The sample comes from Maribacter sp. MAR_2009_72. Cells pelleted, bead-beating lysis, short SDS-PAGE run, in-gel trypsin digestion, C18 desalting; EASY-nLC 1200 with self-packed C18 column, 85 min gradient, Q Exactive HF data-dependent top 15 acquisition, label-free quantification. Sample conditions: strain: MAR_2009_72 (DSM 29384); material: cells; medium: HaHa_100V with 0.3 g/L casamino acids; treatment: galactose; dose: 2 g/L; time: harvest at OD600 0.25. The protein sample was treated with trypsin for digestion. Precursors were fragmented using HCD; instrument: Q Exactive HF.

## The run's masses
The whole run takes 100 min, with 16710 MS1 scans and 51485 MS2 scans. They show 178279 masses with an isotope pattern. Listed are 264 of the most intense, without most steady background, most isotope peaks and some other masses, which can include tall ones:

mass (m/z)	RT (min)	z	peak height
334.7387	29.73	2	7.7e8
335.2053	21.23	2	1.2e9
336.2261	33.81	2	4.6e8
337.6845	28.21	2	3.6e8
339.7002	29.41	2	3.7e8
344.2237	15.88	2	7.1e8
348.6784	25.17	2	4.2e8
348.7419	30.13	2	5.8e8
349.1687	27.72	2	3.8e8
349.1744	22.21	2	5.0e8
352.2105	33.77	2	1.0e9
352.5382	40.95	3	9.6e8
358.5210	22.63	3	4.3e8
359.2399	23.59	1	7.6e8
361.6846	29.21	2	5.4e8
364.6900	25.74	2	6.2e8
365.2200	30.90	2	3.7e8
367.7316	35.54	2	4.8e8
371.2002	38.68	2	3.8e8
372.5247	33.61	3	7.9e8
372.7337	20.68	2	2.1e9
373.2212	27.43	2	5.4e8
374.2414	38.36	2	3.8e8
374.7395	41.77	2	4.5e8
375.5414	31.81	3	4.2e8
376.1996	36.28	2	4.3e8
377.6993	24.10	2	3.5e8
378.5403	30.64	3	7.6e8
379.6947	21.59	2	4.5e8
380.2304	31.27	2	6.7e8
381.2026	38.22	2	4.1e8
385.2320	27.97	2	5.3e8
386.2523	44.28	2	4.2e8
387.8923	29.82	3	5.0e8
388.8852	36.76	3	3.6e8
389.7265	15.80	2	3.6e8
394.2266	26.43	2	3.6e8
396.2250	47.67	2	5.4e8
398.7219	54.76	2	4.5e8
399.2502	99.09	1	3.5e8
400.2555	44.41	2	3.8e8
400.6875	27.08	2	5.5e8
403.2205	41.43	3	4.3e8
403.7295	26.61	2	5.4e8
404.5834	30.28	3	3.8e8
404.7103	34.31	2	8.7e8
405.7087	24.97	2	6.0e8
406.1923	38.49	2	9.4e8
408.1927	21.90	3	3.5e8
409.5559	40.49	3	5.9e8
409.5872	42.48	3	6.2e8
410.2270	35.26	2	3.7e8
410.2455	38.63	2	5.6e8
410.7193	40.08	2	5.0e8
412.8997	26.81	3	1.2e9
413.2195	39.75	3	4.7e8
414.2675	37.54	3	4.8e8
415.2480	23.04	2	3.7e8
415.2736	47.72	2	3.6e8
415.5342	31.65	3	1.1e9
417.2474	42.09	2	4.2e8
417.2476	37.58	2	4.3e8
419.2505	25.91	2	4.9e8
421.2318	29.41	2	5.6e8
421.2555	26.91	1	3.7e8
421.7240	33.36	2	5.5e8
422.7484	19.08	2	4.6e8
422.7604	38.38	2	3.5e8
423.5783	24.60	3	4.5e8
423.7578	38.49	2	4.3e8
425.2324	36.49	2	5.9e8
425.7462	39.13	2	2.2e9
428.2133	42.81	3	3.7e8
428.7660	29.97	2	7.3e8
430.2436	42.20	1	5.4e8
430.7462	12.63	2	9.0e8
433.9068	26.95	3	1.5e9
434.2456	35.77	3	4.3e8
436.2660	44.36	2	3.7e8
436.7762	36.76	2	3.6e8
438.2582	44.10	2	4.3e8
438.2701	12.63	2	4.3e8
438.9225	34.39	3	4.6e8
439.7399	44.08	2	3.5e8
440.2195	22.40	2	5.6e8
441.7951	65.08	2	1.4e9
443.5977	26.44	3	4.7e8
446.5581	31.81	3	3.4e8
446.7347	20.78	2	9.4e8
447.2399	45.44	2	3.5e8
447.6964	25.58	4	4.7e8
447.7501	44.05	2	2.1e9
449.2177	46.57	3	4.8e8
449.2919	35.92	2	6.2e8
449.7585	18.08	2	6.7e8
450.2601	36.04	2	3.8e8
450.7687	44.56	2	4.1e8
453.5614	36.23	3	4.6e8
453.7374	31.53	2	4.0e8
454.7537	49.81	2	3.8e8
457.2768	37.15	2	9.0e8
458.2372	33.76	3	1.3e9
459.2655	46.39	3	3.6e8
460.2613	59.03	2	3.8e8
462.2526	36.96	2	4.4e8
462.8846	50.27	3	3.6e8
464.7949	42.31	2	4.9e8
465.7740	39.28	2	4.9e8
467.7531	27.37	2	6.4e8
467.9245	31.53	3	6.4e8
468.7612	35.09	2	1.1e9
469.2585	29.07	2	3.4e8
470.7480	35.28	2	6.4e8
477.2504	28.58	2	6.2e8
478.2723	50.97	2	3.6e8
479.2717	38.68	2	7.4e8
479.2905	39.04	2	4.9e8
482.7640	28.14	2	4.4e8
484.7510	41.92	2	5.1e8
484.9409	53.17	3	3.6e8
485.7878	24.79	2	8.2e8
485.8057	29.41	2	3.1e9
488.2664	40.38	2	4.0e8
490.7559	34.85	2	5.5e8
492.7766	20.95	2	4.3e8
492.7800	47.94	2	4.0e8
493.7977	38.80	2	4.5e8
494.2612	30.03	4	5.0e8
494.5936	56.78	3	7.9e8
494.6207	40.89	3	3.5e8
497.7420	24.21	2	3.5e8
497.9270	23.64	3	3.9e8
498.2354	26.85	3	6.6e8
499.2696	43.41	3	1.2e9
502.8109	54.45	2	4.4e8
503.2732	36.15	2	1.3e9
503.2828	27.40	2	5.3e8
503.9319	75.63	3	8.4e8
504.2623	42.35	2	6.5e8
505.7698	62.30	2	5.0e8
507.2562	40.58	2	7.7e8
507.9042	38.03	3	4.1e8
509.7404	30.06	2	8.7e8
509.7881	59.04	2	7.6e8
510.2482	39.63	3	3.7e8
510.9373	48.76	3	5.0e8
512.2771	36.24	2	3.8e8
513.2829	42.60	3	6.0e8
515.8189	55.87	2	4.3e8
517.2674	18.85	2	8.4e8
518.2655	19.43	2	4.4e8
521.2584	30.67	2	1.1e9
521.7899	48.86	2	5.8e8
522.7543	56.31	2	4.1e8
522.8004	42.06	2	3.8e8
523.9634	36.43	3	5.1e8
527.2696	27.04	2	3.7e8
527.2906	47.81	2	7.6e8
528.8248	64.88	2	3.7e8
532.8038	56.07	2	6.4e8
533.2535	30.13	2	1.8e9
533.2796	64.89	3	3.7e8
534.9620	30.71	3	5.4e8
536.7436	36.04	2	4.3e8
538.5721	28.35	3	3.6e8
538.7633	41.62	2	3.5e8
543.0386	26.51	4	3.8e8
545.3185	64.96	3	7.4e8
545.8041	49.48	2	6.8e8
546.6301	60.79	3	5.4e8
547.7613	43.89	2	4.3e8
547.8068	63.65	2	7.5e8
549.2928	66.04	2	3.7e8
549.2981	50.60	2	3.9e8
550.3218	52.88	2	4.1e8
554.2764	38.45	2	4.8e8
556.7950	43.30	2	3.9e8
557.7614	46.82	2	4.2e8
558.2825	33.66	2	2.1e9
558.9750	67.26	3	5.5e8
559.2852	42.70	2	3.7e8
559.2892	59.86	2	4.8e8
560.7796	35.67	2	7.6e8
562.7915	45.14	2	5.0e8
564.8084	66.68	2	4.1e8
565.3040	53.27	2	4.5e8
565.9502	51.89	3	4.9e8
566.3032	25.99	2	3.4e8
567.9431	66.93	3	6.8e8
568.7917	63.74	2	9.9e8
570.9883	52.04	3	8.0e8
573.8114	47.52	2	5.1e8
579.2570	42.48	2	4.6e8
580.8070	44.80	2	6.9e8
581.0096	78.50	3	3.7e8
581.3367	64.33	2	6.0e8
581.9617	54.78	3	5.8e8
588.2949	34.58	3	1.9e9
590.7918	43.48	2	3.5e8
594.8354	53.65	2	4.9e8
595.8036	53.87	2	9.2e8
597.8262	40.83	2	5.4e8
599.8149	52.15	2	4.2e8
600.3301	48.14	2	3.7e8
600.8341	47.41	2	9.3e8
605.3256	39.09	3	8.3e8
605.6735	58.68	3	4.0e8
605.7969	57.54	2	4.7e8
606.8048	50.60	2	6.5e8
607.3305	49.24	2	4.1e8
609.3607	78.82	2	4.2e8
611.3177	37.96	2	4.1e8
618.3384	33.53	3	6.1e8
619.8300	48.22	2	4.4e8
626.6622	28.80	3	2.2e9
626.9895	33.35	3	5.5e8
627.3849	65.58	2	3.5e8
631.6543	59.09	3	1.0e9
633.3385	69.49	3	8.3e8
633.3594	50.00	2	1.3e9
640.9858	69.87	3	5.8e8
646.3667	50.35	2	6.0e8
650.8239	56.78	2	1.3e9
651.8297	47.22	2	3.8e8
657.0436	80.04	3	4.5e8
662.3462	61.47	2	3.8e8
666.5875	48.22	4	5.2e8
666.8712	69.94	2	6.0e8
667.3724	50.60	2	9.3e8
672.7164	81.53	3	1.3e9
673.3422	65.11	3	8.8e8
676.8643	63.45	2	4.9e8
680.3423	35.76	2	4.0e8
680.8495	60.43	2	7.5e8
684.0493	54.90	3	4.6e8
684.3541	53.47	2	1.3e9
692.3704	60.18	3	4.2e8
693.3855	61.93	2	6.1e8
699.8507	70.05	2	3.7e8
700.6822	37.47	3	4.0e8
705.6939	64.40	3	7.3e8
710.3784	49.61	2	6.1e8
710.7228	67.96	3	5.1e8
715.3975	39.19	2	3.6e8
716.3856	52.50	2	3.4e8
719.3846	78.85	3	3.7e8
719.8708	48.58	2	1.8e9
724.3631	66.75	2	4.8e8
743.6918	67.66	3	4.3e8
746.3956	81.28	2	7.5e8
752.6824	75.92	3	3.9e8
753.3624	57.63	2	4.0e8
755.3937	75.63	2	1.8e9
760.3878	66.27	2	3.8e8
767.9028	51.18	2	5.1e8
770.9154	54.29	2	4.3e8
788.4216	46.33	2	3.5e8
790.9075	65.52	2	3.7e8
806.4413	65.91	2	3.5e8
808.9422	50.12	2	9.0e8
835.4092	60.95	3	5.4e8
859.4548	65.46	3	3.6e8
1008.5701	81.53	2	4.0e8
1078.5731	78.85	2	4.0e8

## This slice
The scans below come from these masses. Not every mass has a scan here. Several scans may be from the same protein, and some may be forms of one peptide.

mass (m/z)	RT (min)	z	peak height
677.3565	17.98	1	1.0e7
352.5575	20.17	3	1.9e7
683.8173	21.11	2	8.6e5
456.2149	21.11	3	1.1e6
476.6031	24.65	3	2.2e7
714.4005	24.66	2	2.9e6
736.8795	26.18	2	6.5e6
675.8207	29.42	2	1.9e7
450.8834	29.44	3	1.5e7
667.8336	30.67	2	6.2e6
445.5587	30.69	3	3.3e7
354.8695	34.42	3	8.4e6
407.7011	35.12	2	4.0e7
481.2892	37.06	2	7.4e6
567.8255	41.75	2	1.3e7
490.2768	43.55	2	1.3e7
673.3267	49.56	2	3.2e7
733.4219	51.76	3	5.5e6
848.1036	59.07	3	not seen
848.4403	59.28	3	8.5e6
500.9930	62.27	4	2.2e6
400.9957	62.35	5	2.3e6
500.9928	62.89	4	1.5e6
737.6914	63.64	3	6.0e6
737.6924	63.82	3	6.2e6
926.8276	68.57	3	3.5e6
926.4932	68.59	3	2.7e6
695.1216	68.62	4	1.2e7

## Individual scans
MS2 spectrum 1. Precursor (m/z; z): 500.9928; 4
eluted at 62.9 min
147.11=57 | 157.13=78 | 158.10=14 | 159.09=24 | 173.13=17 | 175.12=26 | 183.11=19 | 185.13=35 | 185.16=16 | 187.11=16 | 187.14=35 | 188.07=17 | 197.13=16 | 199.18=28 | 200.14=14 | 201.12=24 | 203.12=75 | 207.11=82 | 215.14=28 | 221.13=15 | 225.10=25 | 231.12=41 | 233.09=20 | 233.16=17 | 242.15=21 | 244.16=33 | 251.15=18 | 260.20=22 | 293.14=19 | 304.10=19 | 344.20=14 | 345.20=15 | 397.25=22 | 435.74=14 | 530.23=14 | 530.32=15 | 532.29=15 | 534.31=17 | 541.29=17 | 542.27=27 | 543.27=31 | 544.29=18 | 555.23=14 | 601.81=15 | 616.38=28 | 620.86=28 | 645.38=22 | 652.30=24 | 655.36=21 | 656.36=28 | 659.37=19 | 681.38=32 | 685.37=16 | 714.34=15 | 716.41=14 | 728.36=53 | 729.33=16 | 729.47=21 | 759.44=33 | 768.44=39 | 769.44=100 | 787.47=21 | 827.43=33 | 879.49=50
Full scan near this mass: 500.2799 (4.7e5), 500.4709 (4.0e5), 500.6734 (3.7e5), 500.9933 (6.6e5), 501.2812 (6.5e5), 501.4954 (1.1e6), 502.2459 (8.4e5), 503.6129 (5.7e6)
Matched peaks:
ion	m/z
y1 +K	147.11
y2 +L	260.20
y3 +H	397.25
y4 +H	534.31
y5 +F	681.38
y9++	541.29
b5	530.23
y9-H2O++	532.29
a2	207.11
Matches:
- SFSHAMQMGTEIFHHLK - 90%

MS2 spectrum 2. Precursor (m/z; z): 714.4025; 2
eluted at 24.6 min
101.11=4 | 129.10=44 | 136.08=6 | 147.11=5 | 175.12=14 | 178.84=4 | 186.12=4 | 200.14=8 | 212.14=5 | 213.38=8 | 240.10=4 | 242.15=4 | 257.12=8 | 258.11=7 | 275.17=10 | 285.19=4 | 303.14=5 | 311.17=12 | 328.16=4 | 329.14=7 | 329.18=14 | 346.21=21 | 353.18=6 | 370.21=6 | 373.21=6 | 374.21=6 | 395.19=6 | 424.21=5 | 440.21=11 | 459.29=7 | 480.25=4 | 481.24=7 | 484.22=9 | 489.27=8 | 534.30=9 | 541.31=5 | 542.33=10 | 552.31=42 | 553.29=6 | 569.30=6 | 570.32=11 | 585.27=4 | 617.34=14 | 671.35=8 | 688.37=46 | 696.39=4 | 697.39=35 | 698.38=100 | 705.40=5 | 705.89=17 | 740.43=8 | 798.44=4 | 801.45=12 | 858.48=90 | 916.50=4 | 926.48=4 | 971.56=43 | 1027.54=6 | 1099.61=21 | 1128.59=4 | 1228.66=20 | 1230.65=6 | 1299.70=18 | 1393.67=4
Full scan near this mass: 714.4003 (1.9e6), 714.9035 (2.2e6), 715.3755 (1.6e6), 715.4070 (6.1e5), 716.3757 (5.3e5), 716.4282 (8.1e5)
Matched peaks:
ion	m/z
y1 +R	175.12
y4 +SQV	489.27
y5 +Q	617.34
y6 +A	688.37
y7 +I	801.45
y8 +G	858.48
y9 +L	971.56
y10 +Q	1099.61
y11 +E	1228.66
y12 +A	1299.70
b2 +KA	200.14
b3 +E	329.18
b5 +QL	570.32
b7 +GI	740.43
y6-NH3	671.35
y10-H2O++	541.31
b3-H2O	311.17
b4-NH3	440.21
b5-H2O	552.31
b5-NH3	553.29
b11-NH3++	569.30
a1	101.11
a5	542.33
parent-H2O++	705.40
parent-NH3++	705.89
internal EQ-H2O	240.10
internal QL	242.15
internal EQ	258.11
internal AEQ	329.14
internal GIAQ	370.21
Matches:
- KAEQLGIAQSQVR - 99%

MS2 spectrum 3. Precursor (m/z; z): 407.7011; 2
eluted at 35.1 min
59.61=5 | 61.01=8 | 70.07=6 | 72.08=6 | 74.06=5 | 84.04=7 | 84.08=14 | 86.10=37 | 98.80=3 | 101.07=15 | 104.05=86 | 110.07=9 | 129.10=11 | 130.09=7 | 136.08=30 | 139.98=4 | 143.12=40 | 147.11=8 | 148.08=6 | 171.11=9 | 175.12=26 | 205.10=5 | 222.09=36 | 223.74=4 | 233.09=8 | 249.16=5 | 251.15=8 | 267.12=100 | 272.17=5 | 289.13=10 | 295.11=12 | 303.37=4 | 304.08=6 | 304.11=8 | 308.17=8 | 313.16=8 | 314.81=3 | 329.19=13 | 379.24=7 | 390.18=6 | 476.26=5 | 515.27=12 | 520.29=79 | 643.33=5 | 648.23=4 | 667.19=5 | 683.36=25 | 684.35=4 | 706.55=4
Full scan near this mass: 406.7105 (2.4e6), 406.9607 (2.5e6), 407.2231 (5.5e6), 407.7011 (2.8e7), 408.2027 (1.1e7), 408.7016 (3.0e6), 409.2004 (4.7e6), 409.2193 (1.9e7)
Matched peaks: none
Matches: no reliable match

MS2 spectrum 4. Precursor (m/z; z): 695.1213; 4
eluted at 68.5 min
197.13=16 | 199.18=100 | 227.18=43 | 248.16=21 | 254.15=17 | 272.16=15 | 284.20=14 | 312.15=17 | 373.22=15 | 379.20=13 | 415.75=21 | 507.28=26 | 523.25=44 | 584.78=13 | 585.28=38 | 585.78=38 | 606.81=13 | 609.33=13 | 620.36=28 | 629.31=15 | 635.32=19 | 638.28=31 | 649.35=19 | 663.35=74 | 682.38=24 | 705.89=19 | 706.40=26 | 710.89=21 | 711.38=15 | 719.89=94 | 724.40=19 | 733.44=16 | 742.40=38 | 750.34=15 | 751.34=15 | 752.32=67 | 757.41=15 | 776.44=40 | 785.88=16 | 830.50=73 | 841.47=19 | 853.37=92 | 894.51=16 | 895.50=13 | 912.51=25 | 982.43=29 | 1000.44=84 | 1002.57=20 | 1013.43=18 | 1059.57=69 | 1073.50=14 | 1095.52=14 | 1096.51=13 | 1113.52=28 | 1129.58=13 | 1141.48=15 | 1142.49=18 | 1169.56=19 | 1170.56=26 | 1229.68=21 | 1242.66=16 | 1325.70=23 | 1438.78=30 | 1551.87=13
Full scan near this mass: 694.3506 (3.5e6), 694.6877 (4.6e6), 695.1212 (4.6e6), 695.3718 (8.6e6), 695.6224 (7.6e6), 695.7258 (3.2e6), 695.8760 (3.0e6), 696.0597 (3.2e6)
Matched peaks:
ion	m/z
y2 +TK	248.16
y3 +M	379.20
y5 +GS	523.25
y6 +D	638.28
y7 +N	752.32
y8 +T	853.37
y9 +F	1000.44
y10 +L	1113.52
b2 +LL	227.18
b13	1438.78
b13++	719.89
b14 +L	1551.87
b14++	776.44
y9-H2O	982.43
y10-H2O	1095.52
y10-NH3	1096.51
b12-H2O++	682.38
b13-H2O++	710.89
b13-NH3++	711.38
a2	199.18
internal PV	197.13
internal TGL-H2O	254.15
internal TGL	272.16
internal GLL	284.20
internal PVD	312.15
Matches:
- LLPVDKLEKEDTGLLLFTNDGSMTK - 90%

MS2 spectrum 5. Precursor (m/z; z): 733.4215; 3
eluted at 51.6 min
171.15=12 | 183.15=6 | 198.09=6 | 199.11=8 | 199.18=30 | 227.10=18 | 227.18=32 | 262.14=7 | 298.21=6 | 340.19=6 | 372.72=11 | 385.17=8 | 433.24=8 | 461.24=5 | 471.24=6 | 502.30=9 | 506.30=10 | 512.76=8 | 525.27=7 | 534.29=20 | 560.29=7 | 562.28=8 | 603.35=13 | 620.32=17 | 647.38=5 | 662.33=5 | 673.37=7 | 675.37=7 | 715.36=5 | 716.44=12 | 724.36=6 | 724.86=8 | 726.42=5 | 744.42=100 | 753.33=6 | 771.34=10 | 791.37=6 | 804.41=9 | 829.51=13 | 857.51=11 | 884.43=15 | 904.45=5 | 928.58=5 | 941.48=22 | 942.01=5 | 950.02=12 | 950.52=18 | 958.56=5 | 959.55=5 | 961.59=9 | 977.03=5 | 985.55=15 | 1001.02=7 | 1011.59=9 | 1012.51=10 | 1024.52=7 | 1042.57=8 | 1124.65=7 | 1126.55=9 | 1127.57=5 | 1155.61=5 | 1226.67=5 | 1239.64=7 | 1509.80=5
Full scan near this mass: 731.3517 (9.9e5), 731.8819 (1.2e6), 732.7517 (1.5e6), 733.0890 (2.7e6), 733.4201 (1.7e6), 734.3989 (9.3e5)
Matched peaks:
ion	m/z
y5	433.24
y6 +T	534.29
y7 +I	647.38
y8 +P	744.42
y8++	372.72
y9 +L	857.51
y10 +T	958.56
y18++	950.02
y19++ +A	985.55
b2 +LL	227.18
b3 +A	298.21
b9	961.59
b10 +Y	1124.65
y8-H2O	726.42
y19-NH3++	977.03
a2	199.18
internal EP-CO	199.11
internal EP	227.10
internal EPL	340.19
y18++ M+1	950.52
Matches:
- LLAPAREPLYNTLPITGGTAK at M+2 - 99%

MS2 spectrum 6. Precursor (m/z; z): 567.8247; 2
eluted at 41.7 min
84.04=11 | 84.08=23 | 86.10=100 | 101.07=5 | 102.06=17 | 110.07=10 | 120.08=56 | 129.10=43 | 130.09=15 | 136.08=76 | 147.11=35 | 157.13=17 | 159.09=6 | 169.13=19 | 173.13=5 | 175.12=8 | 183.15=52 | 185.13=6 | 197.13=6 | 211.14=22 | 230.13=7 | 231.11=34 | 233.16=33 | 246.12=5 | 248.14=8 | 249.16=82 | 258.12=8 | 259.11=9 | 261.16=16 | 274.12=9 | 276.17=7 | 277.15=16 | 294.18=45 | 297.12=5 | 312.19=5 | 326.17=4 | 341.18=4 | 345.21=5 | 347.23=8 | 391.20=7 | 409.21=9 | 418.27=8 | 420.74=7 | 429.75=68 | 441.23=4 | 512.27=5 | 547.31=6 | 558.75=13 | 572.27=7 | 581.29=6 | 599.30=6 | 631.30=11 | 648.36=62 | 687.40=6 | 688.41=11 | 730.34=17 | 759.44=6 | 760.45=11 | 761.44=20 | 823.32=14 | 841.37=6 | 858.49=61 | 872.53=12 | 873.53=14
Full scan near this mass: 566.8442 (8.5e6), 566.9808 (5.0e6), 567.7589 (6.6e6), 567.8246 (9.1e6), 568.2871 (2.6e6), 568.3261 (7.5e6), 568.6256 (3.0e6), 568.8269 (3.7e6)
Matched peaks:
ion	m/z
y1 +K	147.11
y3 +SI	347.23
y4 +A	418.27
y5 +E	547.31
y6 +T	648.36
y7 +I	761.44
y8 +P	858.49
y8++	429.75
b2 +YI	277.15
y1-H2O	129.10
y1-NH3	130.09
y8-H2O++	420.74
a2	249.16
internal IP-CO	183.15
internal IP	211.14
internal PIT-H2O	294.18
internal PIT	312.19
internal PITE	441.23
internal PITEA	512.27
internal PITEAS	599.30
immonium E-H2O	84.04
immonium K-NH3	84.08
immonium L/I	86.10
immonium E	102.06
immonium Y	136.08
Matches:
- YIPITEASIK - 99%

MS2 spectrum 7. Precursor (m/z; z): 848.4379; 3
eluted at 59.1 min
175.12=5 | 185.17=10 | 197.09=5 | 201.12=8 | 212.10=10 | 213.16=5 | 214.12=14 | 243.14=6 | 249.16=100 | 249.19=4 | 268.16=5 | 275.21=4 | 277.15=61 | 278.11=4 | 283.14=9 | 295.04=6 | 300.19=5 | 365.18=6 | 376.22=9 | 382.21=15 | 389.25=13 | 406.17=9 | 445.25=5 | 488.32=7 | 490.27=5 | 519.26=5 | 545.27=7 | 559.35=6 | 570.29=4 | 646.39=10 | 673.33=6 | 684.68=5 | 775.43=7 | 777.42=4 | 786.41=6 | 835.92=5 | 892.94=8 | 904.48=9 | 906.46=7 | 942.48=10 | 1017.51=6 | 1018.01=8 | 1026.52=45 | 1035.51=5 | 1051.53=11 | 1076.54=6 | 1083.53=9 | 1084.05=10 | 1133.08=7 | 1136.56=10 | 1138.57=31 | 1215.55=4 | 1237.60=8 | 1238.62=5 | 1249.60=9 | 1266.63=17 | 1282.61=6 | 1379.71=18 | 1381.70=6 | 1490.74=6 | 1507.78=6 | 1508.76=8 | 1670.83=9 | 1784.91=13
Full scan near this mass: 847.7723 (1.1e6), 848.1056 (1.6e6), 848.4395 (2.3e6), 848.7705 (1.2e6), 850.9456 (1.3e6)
Matched peaks:
ion	m/z
y2 +KK	275.21
y3 +N	389.25
y4 +V	488.32
y5 +A	559.35
y6 +S	646.39
y7 +E	775.43
y8 +E	904.48
y9 +F	1051.53
y10 +S	1138.57
y11 +Q	1266.63
y12 +L	1379.71
y13 +Q	1507.78
y14 +Y	1670.83
y14++	835.92
y15 +N	1784.91
y15++	892.94
y16++ +V	942.48
y18++ +PA	1026.52
y19++ +N	1083.53
y20++ +V	1133.08
b2 +YI	277.15
b3 +V	376.22
b4 +N	490.27
b13	1490.74
y11-NH3	1249.60
y18-NH3++	1018.01
b5-NH3	570.29
b9-NH3	1017.51
a2	249.16
internal IV-CO	185.17
internal NP	212.10
internal IV	213.16
internal VN	214.12
internal NK	243.14
internal PAV	268.16
internal NY	278.11
internal NPA	283.14
internal VNPA	382.21
internal NYQ	406.17
internal NYQL	519.26
internal PAVNY	545.27
internal PAVNYQ	673.33
Matches:
- YIVNPAVNYQLQSFEESAVNKK at M+2 - 98%

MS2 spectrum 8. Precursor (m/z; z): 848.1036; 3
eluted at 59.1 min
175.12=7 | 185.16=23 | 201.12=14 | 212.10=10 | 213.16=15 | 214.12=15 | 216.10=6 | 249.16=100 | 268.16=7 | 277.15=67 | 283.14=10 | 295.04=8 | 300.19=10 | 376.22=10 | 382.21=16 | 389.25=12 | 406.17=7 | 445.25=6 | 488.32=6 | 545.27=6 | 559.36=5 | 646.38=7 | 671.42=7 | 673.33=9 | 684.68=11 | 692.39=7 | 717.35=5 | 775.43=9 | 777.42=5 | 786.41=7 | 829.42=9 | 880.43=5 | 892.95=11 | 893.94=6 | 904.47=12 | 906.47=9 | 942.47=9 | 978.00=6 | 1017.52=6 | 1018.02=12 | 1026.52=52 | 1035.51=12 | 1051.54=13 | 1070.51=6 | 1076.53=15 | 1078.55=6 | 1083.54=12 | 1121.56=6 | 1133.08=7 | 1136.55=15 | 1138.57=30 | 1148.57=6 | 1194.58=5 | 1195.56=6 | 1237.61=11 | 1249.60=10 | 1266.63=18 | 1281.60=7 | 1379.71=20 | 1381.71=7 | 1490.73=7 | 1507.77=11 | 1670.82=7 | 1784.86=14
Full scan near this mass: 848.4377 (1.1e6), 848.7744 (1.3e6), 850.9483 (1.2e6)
Matched peaks:
ion	m/z
y3 +NKK	389.25
y4 +V	488.32
y5 +A	559.36
y6 +S	646.38
y7 +E	775.43
y8 +E	904.47
y9 +F	1051.54
y10 +S	1138.57
y11 +Q	1266.63
y12 +L	1379.71
y13 +Q	1507.77
y14 +Y	1670.82
y15 +N	1784.86
y15++	892.95
y16++ +V	942.47
y17++ +A	978.00
y18++ +P	1026.52
y19++ +N	1083.54
y20++ +V	1133.08
b2 +YI	277.15
b3 +V	376.22
b13	1490.73
y10-NH3	1121.56
y11-NH3	1249.60
y18-NH3++	1018.02
b9-NH3	1017.52
a2	249.16
internal IV-CO	185.16
internal NP	212.10
internal IV	213.16
internal VN	214.12
internal QS	216.10
internal PAV	268.16
internal NPA	283.14
internal VNPA	382.21
internal NYQ	406.17
internal PAVNY	545.27
internal PAVNYQ	673.33
Matches:
- YIVNPAVNYQLQSFEESAVNKK at M+1 - 98%

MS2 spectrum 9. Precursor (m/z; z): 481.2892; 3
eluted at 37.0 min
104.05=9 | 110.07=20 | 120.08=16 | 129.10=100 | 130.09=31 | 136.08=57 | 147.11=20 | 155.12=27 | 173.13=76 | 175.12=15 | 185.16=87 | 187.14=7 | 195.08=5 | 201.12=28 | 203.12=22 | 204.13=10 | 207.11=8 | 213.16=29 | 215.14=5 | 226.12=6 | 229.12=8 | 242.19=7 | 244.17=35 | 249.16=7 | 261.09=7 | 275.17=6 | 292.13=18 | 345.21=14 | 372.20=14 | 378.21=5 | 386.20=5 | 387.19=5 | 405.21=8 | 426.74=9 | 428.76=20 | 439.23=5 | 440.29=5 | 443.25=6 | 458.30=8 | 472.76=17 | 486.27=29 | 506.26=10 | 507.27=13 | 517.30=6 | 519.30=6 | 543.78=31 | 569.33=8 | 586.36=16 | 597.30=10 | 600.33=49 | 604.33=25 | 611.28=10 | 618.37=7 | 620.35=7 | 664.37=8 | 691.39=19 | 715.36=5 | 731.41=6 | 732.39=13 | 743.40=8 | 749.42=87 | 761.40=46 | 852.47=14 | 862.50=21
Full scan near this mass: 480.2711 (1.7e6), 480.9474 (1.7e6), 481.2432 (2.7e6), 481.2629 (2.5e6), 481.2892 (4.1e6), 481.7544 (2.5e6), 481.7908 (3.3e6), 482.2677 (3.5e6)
Matched peaks: none
Matches: unidentified

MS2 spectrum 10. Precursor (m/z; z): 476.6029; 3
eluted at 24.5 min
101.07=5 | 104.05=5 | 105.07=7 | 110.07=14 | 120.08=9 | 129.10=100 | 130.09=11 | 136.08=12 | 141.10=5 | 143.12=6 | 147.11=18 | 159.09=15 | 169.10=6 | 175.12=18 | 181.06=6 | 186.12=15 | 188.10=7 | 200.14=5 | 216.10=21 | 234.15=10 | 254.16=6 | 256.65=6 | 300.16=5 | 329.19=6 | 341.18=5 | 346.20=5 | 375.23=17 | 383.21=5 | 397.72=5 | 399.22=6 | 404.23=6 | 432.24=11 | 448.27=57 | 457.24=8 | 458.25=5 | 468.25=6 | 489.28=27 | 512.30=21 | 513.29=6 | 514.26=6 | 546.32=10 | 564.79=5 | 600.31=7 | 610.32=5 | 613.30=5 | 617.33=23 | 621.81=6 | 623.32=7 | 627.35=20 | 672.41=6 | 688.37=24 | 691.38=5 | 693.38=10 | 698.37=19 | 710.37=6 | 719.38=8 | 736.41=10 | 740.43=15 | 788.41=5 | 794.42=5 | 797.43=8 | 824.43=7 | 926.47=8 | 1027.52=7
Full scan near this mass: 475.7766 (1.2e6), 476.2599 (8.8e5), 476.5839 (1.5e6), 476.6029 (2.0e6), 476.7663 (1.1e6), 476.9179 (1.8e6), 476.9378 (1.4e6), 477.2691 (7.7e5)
Same neutral mass as scan 2, at another charge and at about the same time. Shared peaks include that scan's b2, b7, y1, y4, y5 and y6.
Matched peaks:
ion	m/z
y1 +R	175.12
y4 +SQV	489.28
y5 +Q	617.33
y6 +A	688.37
b2 +KA	200.14
b4 +EQ	457.24
b6 +LG	627.35
b7 +I	740.43
y5-NH3	600.31
y5-H2O++	300.16
b6-NH3	610.32
b8-NH3++	397.72
immonium Q	101.07
Matches:
- KAEQLGIAQSQVR - 99%

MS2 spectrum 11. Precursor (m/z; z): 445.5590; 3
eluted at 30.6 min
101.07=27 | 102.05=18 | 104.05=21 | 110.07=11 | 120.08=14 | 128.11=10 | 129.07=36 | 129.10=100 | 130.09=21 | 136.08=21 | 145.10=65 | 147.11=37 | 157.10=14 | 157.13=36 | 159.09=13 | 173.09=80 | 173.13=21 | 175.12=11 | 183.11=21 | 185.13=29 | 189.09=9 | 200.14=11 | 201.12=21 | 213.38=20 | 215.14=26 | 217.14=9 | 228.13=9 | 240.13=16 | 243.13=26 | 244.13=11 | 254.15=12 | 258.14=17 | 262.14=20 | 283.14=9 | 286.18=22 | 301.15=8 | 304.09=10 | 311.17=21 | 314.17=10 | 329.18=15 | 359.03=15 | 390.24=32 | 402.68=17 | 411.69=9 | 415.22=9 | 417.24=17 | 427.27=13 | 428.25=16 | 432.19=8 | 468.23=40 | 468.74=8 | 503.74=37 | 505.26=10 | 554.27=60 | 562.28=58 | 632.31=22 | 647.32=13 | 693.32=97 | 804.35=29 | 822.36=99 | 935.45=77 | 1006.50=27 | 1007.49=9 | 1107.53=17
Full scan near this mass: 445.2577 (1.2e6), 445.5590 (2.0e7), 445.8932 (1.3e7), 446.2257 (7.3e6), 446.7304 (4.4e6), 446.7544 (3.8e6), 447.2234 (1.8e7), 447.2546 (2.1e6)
Matched peaks:
ion	m/z
y1 +K	147.11
y2 +D	262.14
y3 +K	390.24
y4 +D	505.26
y5 +G	562.28
y6 +M	693.32
y7 +E	822.36
y7++	411.69
y8 +L	935.45
y8++	468.23
y9 +A	1006.50
y9++	503.74
y10 +T	1107.53
y10++	554.27
y12++ +GV	632.31
b2 +AG	129.07
b3 +V	228.13
b4 +T	329.18
y1-H2O	129.10
y1-NH3	130.09
y2-H2O	244.13
y7-H2O	804.35
y7-H2O++	402.68
b4-H2O	311.17
a2	101.07
a3	200.14
internal TA-CO	145.10
internal GV	157.10
internal AL-CO	157.13
internal TA	173.09
internal VT-CO	173.13
internal VT-H2O	183.11
internal AL	185.13
internal VT	201.12
internal LE-CO	215.14
internal GVT-H2O	240.13
internal LE	243.13
internal GVT	258.14
internal TAL	286.18
internal GDK	301.15
internal ALE	314.17
internal TALE	415.22
internal MGDK	432.19
immonium E	102.05
immonium M	104.05
Matches:
- AGVTALEMGDKDK - 99%

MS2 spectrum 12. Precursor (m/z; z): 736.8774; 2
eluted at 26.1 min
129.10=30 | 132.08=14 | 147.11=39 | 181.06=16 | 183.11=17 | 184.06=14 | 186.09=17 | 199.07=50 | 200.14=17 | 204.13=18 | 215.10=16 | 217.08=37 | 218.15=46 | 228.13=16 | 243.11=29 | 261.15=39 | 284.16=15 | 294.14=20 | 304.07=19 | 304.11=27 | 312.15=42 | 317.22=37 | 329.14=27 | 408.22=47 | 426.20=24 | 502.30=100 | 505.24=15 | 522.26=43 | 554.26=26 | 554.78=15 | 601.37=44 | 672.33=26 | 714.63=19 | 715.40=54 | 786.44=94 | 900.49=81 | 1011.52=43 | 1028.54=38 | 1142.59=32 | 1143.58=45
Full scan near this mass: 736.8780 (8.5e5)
Matched peaks:
ion	m/z
y1 +K	147.11
y2 +A	218.15
y3 +V	317.22
y5 +GQ	502.30
y6 +V	601.37
y7 +N	715.40
y8 +A	786.44
y9 +N	900.49
y10 +Q	1028.54
y11 +N	1142.59
b2 +ES	217.08
y1-H2O	129.10
y2-H2O	200.14
y10-NH3	1011.52
b2-H2O	199.07
b3-H2O	312.15
b4-H2O	426.20
b5-H2O	554.26
internal NA	186.09
internal IN	228.13
internal NQ	243.11
y11 M+1	1143.58
Matches:
- ESINQNANVGQVAK at M+1 - 99%

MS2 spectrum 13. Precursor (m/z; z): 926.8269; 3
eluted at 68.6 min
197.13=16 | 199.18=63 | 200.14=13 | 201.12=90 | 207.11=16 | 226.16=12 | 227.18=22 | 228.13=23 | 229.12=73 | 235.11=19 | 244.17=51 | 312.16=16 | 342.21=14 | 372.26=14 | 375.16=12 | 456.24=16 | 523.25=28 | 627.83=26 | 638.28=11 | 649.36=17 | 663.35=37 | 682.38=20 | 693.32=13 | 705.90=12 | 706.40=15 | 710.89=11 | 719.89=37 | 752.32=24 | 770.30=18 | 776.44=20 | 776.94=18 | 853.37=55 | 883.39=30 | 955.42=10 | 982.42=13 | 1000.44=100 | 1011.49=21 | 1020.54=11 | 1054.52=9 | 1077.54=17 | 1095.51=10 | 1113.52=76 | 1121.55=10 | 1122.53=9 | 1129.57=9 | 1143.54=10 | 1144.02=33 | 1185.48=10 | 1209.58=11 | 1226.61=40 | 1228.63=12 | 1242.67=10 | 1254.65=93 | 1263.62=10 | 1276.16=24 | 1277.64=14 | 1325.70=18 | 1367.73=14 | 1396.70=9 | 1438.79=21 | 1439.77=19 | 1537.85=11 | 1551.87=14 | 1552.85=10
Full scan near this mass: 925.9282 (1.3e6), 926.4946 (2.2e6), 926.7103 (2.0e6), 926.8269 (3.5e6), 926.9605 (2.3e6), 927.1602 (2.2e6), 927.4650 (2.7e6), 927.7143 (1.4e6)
Matched peaks:
ion	m/z
y5	523.25
y6 +D	638.28
y7 +N	752.32
y8 +T	853.37
y9 +F	1000.44
y10 +L	1113.52
y11 +L	1226.61
y13 +GL	1396.70
y23++	1276.16
b2 +LL	227.18
b13	1438.79
b13++	719.89
b14 +L	1551.87
b14++	776.44
y9-H2O	982.42
y10-H2O	1095.51
y11-NH3	1209.58
b12-H2O++	682.38
b13-H2O++	710.89
a2	199.18
internal PVD	312.16
Matches:
- LLPVDKLEKEDTGLLLFTNDGSMTK at M+1 - 90%

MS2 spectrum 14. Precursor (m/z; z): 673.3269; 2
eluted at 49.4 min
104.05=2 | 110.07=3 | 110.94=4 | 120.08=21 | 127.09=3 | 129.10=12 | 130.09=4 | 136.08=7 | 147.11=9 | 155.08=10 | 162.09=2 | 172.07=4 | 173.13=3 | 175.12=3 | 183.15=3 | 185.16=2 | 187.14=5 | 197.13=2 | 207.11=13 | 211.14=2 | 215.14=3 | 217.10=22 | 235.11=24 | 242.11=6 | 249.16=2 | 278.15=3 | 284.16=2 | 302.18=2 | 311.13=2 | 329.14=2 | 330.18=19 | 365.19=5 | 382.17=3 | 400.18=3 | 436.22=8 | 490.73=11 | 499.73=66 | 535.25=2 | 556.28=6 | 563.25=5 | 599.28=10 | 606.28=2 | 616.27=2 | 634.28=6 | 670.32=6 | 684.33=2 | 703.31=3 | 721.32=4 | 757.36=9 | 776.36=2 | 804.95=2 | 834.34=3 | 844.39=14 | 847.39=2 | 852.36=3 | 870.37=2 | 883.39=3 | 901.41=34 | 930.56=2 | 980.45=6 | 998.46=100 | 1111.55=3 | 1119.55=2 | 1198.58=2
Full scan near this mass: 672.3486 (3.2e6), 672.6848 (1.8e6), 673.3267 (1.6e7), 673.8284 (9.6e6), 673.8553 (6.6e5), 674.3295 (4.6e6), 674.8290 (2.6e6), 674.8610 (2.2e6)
Matched peaks:
ion	m/z
y1 +K	147.11
y2 +M	278.15
y3 +S	365.19
y4 +A	436.22
y5 +Y	599.28
y6 +A	670.32
y7 +S	757.36
y8 +S	844.39
y9 +G	901.41
y10 +P	998.46
y10++	499.73
y11 +L	1111.55
y11++	556.28
y12 +S	1198.58
b2 +FS	235.11
y1-H2O	129.10
y1-NH3	130.09
y9-H2O	883.39
y10-H2O	980.45
y10-H2O++	490.73
b2-H2O	217.10
b3-H2O	330.18
a2	207.11
internal PG-CO	127.09
internal PG	155.08
internal LP-CO	183.15
internal LP	211.14
internal PGS	242.11
internal PGSS	329.14
internal PGSSA	400.18
internal PGSSAY	563.25
immonium M	104.05
immonium F	120.08
immonium Y	136.08
Matches:
- FSLPGSSAYASMK - 99%

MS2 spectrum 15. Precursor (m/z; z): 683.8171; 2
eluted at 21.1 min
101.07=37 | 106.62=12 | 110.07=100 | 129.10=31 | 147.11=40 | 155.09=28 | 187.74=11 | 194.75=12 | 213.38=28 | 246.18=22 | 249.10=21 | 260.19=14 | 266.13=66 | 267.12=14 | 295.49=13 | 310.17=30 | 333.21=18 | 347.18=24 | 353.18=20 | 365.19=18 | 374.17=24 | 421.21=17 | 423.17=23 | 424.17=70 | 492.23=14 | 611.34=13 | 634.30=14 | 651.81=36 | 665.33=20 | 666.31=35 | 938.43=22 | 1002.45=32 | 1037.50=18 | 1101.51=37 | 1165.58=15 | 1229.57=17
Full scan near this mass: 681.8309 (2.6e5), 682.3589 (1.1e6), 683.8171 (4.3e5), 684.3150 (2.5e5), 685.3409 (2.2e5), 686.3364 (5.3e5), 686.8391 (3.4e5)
Matched peaks:
ion	m/z
y1 +K	147.11
y2 +V	246.18
y8	1002.45
y9 +V	1101.51
y10 +Q	1229.57
b2 +HQ	266.13
b3 +V	365.19
y1-H2O	129.10
y9-CH4SO	1037.50
b2-NH3	249.10
b3-H2O	347.18
parent-CH4SO++	651.81
immonium Q	101.07
immonium H	110.07
Matches:
- HQVYDTTEM(ox)VK - 99%

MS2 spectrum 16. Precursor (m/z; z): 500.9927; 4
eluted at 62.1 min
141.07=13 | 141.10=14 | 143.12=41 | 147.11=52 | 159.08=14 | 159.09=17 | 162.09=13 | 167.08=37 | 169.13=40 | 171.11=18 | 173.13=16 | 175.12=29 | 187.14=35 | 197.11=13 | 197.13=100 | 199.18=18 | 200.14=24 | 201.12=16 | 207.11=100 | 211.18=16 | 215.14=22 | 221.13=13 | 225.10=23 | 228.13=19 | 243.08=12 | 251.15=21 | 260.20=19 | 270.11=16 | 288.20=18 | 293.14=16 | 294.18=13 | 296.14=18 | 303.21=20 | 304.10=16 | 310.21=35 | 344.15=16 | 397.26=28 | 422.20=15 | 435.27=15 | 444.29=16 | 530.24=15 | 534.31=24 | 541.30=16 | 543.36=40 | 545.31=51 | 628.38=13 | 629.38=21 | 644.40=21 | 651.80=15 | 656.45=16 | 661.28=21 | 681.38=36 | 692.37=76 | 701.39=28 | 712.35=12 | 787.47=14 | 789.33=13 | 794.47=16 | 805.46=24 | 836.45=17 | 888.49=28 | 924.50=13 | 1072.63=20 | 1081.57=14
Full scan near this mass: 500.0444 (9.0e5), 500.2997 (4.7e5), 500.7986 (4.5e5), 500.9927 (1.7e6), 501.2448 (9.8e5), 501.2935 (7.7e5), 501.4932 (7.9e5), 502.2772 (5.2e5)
The same precursor as scan 1. Shared peaks include scan 1's b5, y1, y2, y3, y4, y5 and y9++.
Matched peaks:
ion	m/z
y1 +K	147.11
y2 +L	260.20
y3 +H	397.26
y4 +H	534.31
y5 +F	681.38
y6 +I	794.47
y9 +GTE	1081.57
y9++	541.30
b5	530.24
b6 +M	661.28
b7 +Q	789.33
a2	207.11
internal SHA	296.14
internal FHH	422.20
Matches:
- SFSHAMQMGTEIFHHLK - 99%

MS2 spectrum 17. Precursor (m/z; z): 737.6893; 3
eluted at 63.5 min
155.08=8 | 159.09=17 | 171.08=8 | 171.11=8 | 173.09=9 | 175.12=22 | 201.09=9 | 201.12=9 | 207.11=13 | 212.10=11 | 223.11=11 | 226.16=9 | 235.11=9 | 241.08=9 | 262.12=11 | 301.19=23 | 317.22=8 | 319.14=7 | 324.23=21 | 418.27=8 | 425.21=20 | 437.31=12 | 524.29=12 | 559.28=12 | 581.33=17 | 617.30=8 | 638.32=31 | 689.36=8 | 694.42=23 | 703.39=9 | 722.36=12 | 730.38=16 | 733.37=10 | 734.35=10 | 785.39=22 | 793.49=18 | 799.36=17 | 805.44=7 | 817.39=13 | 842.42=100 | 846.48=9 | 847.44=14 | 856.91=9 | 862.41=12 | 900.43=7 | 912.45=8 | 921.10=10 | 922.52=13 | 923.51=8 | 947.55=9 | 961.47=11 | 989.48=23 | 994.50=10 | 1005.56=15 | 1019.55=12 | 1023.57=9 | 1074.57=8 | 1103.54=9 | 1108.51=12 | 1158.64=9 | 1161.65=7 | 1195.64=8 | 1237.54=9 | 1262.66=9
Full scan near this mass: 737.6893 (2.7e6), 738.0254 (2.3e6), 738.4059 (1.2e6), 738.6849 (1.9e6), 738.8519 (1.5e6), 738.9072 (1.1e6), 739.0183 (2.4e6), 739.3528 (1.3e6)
Matched peaks:
ion	m/z
y1 +R	175.12
y3 +SY	425.21
y4 +V	524.29
y5 +N	638.32
y6 +F	785.39
y7 +G	842.42
y8 +F	989.48
y9 +N	1103.54
b7	734.35
b8 +L	847.44
b9 +F	994.50
internal FGN	319.14
Matches:
- ASFGNKELFNNFGFNVSYR - 99%

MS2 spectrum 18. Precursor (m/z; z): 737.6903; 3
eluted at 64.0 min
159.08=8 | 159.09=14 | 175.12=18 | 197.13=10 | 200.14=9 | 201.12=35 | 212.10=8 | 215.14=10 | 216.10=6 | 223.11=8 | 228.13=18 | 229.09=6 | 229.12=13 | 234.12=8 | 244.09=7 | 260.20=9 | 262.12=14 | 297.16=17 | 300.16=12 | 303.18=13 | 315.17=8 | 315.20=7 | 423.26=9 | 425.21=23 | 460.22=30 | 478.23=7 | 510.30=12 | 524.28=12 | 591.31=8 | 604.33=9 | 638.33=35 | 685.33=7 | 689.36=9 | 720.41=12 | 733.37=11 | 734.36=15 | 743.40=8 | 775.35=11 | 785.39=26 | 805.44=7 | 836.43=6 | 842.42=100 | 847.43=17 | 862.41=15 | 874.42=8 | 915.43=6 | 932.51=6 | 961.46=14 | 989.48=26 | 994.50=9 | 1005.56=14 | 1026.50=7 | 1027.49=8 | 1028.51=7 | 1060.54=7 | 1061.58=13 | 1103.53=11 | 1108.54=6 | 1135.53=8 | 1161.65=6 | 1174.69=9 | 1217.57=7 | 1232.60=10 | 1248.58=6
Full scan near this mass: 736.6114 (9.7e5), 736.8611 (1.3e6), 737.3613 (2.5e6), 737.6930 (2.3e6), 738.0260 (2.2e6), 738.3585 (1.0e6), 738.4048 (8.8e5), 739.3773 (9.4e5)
Same precursor as scan 17. The peaks in common include that scan's y1, y3, y4, y5, y6, y7, y8 and y9.
Matched peaks:
ion	m/z
y1 +R	175.12
y3 +SY	425.21
y4 +V	524.28
y5 +N	638.33
y6 +F	785.39
y7 +G	842.42
y8 +F	989.48
y9 +N	1103.53
y10 +N	1217.57
b2 +AS	159.08
b7	734.36
b8 +L	847.43
b9 +F	994.50
b10 +N	1108.54
b12++ +NF	685.33
Matches:
- ASFGNKELFNNFGFNVSYR - 99%

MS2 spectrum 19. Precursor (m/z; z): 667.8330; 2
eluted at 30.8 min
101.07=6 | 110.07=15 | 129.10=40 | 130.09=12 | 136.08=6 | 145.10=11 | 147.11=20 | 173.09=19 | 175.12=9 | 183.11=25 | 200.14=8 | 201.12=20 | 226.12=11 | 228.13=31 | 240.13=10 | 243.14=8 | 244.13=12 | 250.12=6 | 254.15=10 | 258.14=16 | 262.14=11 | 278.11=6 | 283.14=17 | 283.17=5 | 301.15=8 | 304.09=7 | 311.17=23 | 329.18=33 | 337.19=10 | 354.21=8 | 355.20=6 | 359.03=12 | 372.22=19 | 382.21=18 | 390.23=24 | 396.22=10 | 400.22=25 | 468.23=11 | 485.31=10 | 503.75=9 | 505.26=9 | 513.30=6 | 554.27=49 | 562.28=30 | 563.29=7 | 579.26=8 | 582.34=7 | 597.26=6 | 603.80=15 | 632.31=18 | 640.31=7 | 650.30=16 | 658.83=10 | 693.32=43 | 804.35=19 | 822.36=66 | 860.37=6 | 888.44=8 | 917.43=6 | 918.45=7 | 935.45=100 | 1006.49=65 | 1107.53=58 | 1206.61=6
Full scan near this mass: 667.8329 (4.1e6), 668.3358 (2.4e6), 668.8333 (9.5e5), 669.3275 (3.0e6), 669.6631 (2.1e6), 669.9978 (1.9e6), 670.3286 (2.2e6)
Same neutral mass as scan 11, in a different charge state and at about the same time. Recurring here: that scan's y7, y8, y8++, y9, y9++, y10, y10++ and y12++.
Matched peaks:
ion	m/z
y1 +K	147.11
y2 +D	262.14
y3 +K	390.23
y4 +D	505.26
y5 +G	562.28
y6 +M	693.32
y7 +E	822.36
y8 +L	935.45
y8++	468.23
y9 +A	1006.49
y9++	503.75
y10 +T	1107.53
y10++	554.27
y11 +V	1206.61
y11++	603.80
y12++ +G	632.31
b3 +AGV	228.13
b4 +T	329.18
b5 +A	400.22
b6 +L	513.30
y1-H2O	129.10
y1-NH3	130.09
y2-H2O	244.13
y3-H2O	372.22
y7-H2O	804.35
y8-H2O	917.43
b4-H2O	311.17
b5-H2O	382.21
a2	101.07
a3	200.14
a6	485.31
parent-H2O++	658.83
internal TA-CO	145.10
internal TA	173.09
internal VT-H2O	183.11
internal VT	201.12
internal GVT-H2O	240.13
internal GVT	258.14
internal GDK	301.15
Matches:
- AGVTALEMGDKDK - 99%

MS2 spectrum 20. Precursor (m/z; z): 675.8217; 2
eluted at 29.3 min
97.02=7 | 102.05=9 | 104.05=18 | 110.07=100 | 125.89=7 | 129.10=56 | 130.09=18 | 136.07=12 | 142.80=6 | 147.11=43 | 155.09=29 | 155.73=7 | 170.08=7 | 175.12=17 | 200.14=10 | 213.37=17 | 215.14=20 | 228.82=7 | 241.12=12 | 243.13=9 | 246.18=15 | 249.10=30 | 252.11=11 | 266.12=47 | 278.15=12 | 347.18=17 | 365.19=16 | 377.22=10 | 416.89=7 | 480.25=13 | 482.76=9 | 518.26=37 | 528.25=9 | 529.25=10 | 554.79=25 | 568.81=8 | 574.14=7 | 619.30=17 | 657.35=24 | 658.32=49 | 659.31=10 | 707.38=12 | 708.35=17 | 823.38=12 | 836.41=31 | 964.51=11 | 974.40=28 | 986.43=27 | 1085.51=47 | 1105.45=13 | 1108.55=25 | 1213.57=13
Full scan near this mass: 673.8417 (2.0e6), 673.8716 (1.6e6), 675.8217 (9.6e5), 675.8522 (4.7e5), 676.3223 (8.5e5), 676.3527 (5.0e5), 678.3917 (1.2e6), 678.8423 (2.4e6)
Relative to scan 15, this peptide measures about 15.99 Da lighter. Shared peaks include scan 15's b2, b3, y1 and y2. Moved by the same mass: scan 15's y8 to 986.43, y9 to 1085.51, y10 to 1213.57.
Matched peaks:
ion	m/z
y1 +K	147.11
y2 +V	246.18
y3 +M	377.22
y6 +TTE	708.35
y7 +D	823.38
y8 +Y	986.43
y9 +V	1085.51
y10 +Q	1213.57
b2 +HQ	266.12
b3 +V	365.19
b4 +Y	528.25
b8	974.40
b9 +M	1105.45
y1-H2O	129.10
y1-NH3	130.09
b2-NH3	249.10
b3-H2O	347.18
immonium E	102.05
immonium M	104.05
immonium H	110.07
immonium Y	136.07
Matches:
- HQVYDTTEMVK - 99%

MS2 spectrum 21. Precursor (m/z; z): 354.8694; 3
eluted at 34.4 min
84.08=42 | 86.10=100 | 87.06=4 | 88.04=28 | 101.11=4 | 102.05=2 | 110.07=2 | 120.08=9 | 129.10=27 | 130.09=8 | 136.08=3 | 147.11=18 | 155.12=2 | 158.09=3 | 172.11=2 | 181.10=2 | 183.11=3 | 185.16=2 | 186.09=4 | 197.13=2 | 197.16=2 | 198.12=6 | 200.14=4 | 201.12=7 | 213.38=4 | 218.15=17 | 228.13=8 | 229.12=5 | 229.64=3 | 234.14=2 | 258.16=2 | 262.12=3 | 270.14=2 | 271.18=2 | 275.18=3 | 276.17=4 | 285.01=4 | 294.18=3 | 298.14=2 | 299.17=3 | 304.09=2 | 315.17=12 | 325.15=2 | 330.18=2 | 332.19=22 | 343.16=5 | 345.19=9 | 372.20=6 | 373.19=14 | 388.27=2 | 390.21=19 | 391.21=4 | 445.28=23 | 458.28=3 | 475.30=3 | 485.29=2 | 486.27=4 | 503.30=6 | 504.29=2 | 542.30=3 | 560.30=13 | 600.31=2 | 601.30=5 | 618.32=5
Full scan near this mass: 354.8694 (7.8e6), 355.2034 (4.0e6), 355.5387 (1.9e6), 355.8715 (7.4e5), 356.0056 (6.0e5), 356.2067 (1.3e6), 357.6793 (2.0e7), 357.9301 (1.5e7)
Matched peaks:
ion	m/z
y1 +K	147.11
y2 +A	218.15
y3 +N	332.19
y4 +I	445.28
y5 +D	560.30
b2 +KF	276.17
b3 +N	390.21
b4 +L	503.30
b5 +D	618.32
y1-H2O	129.10
y1-NH3	130.09
y2-H2O	200.14
y2-NH3	201.12
y3-NH3	315.17
b2-H2O	258.16
b3-H2O	372.20
b3-NH3	373.19
b4-H2O	485.29
b4-NH3	486.27
b5-H2O	600.31
b5-NH3	601.30
a1	101.11
a4	475.30
internal NA-CO	158.09
internal NA	186.09
internal NL	228.13
internal LD	229.12
internal FN	262.12
internal INA	299.17
internal NLD	343.16
immonium K-NH3	84.08
immonium L/I	86.10
immonium N	87.06
immonium D	88.04
immonium F	120.08
Matches:
- KFNLDINAK - 99%

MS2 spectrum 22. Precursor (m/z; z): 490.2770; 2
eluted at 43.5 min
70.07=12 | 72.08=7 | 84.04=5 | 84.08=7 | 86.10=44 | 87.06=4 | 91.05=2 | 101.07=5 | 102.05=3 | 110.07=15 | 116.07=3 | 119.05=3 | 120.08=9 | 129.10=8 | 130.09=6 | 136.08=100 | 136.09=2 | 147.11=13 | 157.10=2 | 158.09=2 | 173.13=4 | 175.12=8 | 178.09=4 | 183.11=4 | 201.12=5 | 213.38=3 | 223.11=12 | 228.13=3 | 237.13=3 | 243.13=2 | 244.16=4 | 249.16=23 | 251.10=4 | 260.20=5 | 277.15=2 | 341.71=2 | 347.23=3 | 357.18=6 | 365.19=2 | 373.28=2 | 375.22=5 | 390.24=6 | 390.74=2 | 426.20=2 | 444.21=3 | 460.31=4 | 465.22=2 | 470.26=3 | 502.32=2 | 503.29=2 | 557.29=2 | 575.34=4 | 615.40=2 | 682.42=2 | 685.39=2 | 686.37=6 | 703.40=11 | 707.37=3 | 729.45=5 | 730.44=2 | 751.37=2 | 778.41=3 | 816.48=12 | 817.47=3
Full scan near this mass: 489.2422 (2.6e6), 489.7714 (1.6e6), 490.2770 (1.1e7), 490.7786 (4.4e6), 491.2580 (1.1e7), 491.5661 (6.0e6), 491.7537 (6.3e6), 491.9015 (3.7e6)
Matched peaks:
ion	m/z
y1 +K	147.11
y2 +I	260.20
y3 +S	347.23
y4 +L	460.31
y5 +D	575.34
y6 +Q	703.40
y7 +L	816.48
b2 +YL	277.15
y1-H2O	129.10
y1-NH3	130.09
y6-H2O	685.39
y6-NH3	686.37
a2	249.16
internal LS-CO	173.13
internal LS-H2O	183.11
internal LS	201.12
internal LQD	357.18
internal QDLS	444.21
internal LQDL	470.26
immonium Q-NH3	84.04
immonium K-NH3	84.08
immonium L/I	86.10
immonium Q	101.07
immonium Y	136.08
Matches:
- YLQDLSIK - 99%

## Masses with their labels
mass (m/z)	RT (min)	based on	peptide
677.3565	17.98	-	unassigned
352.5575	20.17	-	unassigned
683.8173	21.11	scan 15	HQVYDTTEM(ox)VK
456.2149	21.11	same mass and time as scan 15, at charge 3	HQVYDTTEM(ox)VK
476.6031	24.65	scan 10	KAEQLGIAQSQVR
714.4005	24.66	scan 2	KAEQLGIAQSQVR
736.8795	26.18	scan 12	ESINQNANVGQVAK at M+1
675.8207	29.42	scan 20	HQVYDTTEMVK
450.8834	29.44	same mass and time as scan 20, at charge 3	HQVYDTTEMVK
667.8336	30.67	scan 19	AGVTALEMGDKDK
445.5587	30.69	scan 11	AGVTALEMGDKDK
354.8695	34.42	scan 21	KFNLDINAK
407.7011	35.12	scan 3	unassigned
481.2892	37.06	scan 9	unassigned
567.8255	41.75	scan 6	YIPITEASIK
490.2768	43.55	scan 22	YLQDLSIK
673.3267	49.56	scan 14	FSLPGSSAYASMK
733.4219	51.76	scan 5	LLAPAREPLYNTLPITGGTAK at M+2
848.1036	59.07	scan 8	YIVNPAVNYQLQSFEESAVNKK at M+1
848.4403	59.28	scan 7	YIVNPAVNYQLQSFEESAVNKK at M+2
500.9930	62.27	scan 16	SFSHAMQMGTEIFHHLK
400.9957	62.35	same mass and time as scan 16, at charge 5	SFSHAMQMGTEIFHHLK
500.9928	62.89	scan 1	SFSHAMQMGTEIFHHLK
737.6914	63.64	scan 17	ASFGNKELFNNFGFNVSYR
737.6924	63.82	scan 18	ASFGNKELFNNFGFNVSYR
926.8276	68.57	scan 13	LLPVDKLEKEDTGLLLFTNDGSMTK at M+1
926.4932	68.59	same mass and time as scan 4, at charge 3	LLPVDKLEKEDTGLLLFTNDGSMTK
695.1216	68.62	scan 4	LLPVDKLEKEDTGLLLFTNDGSMTK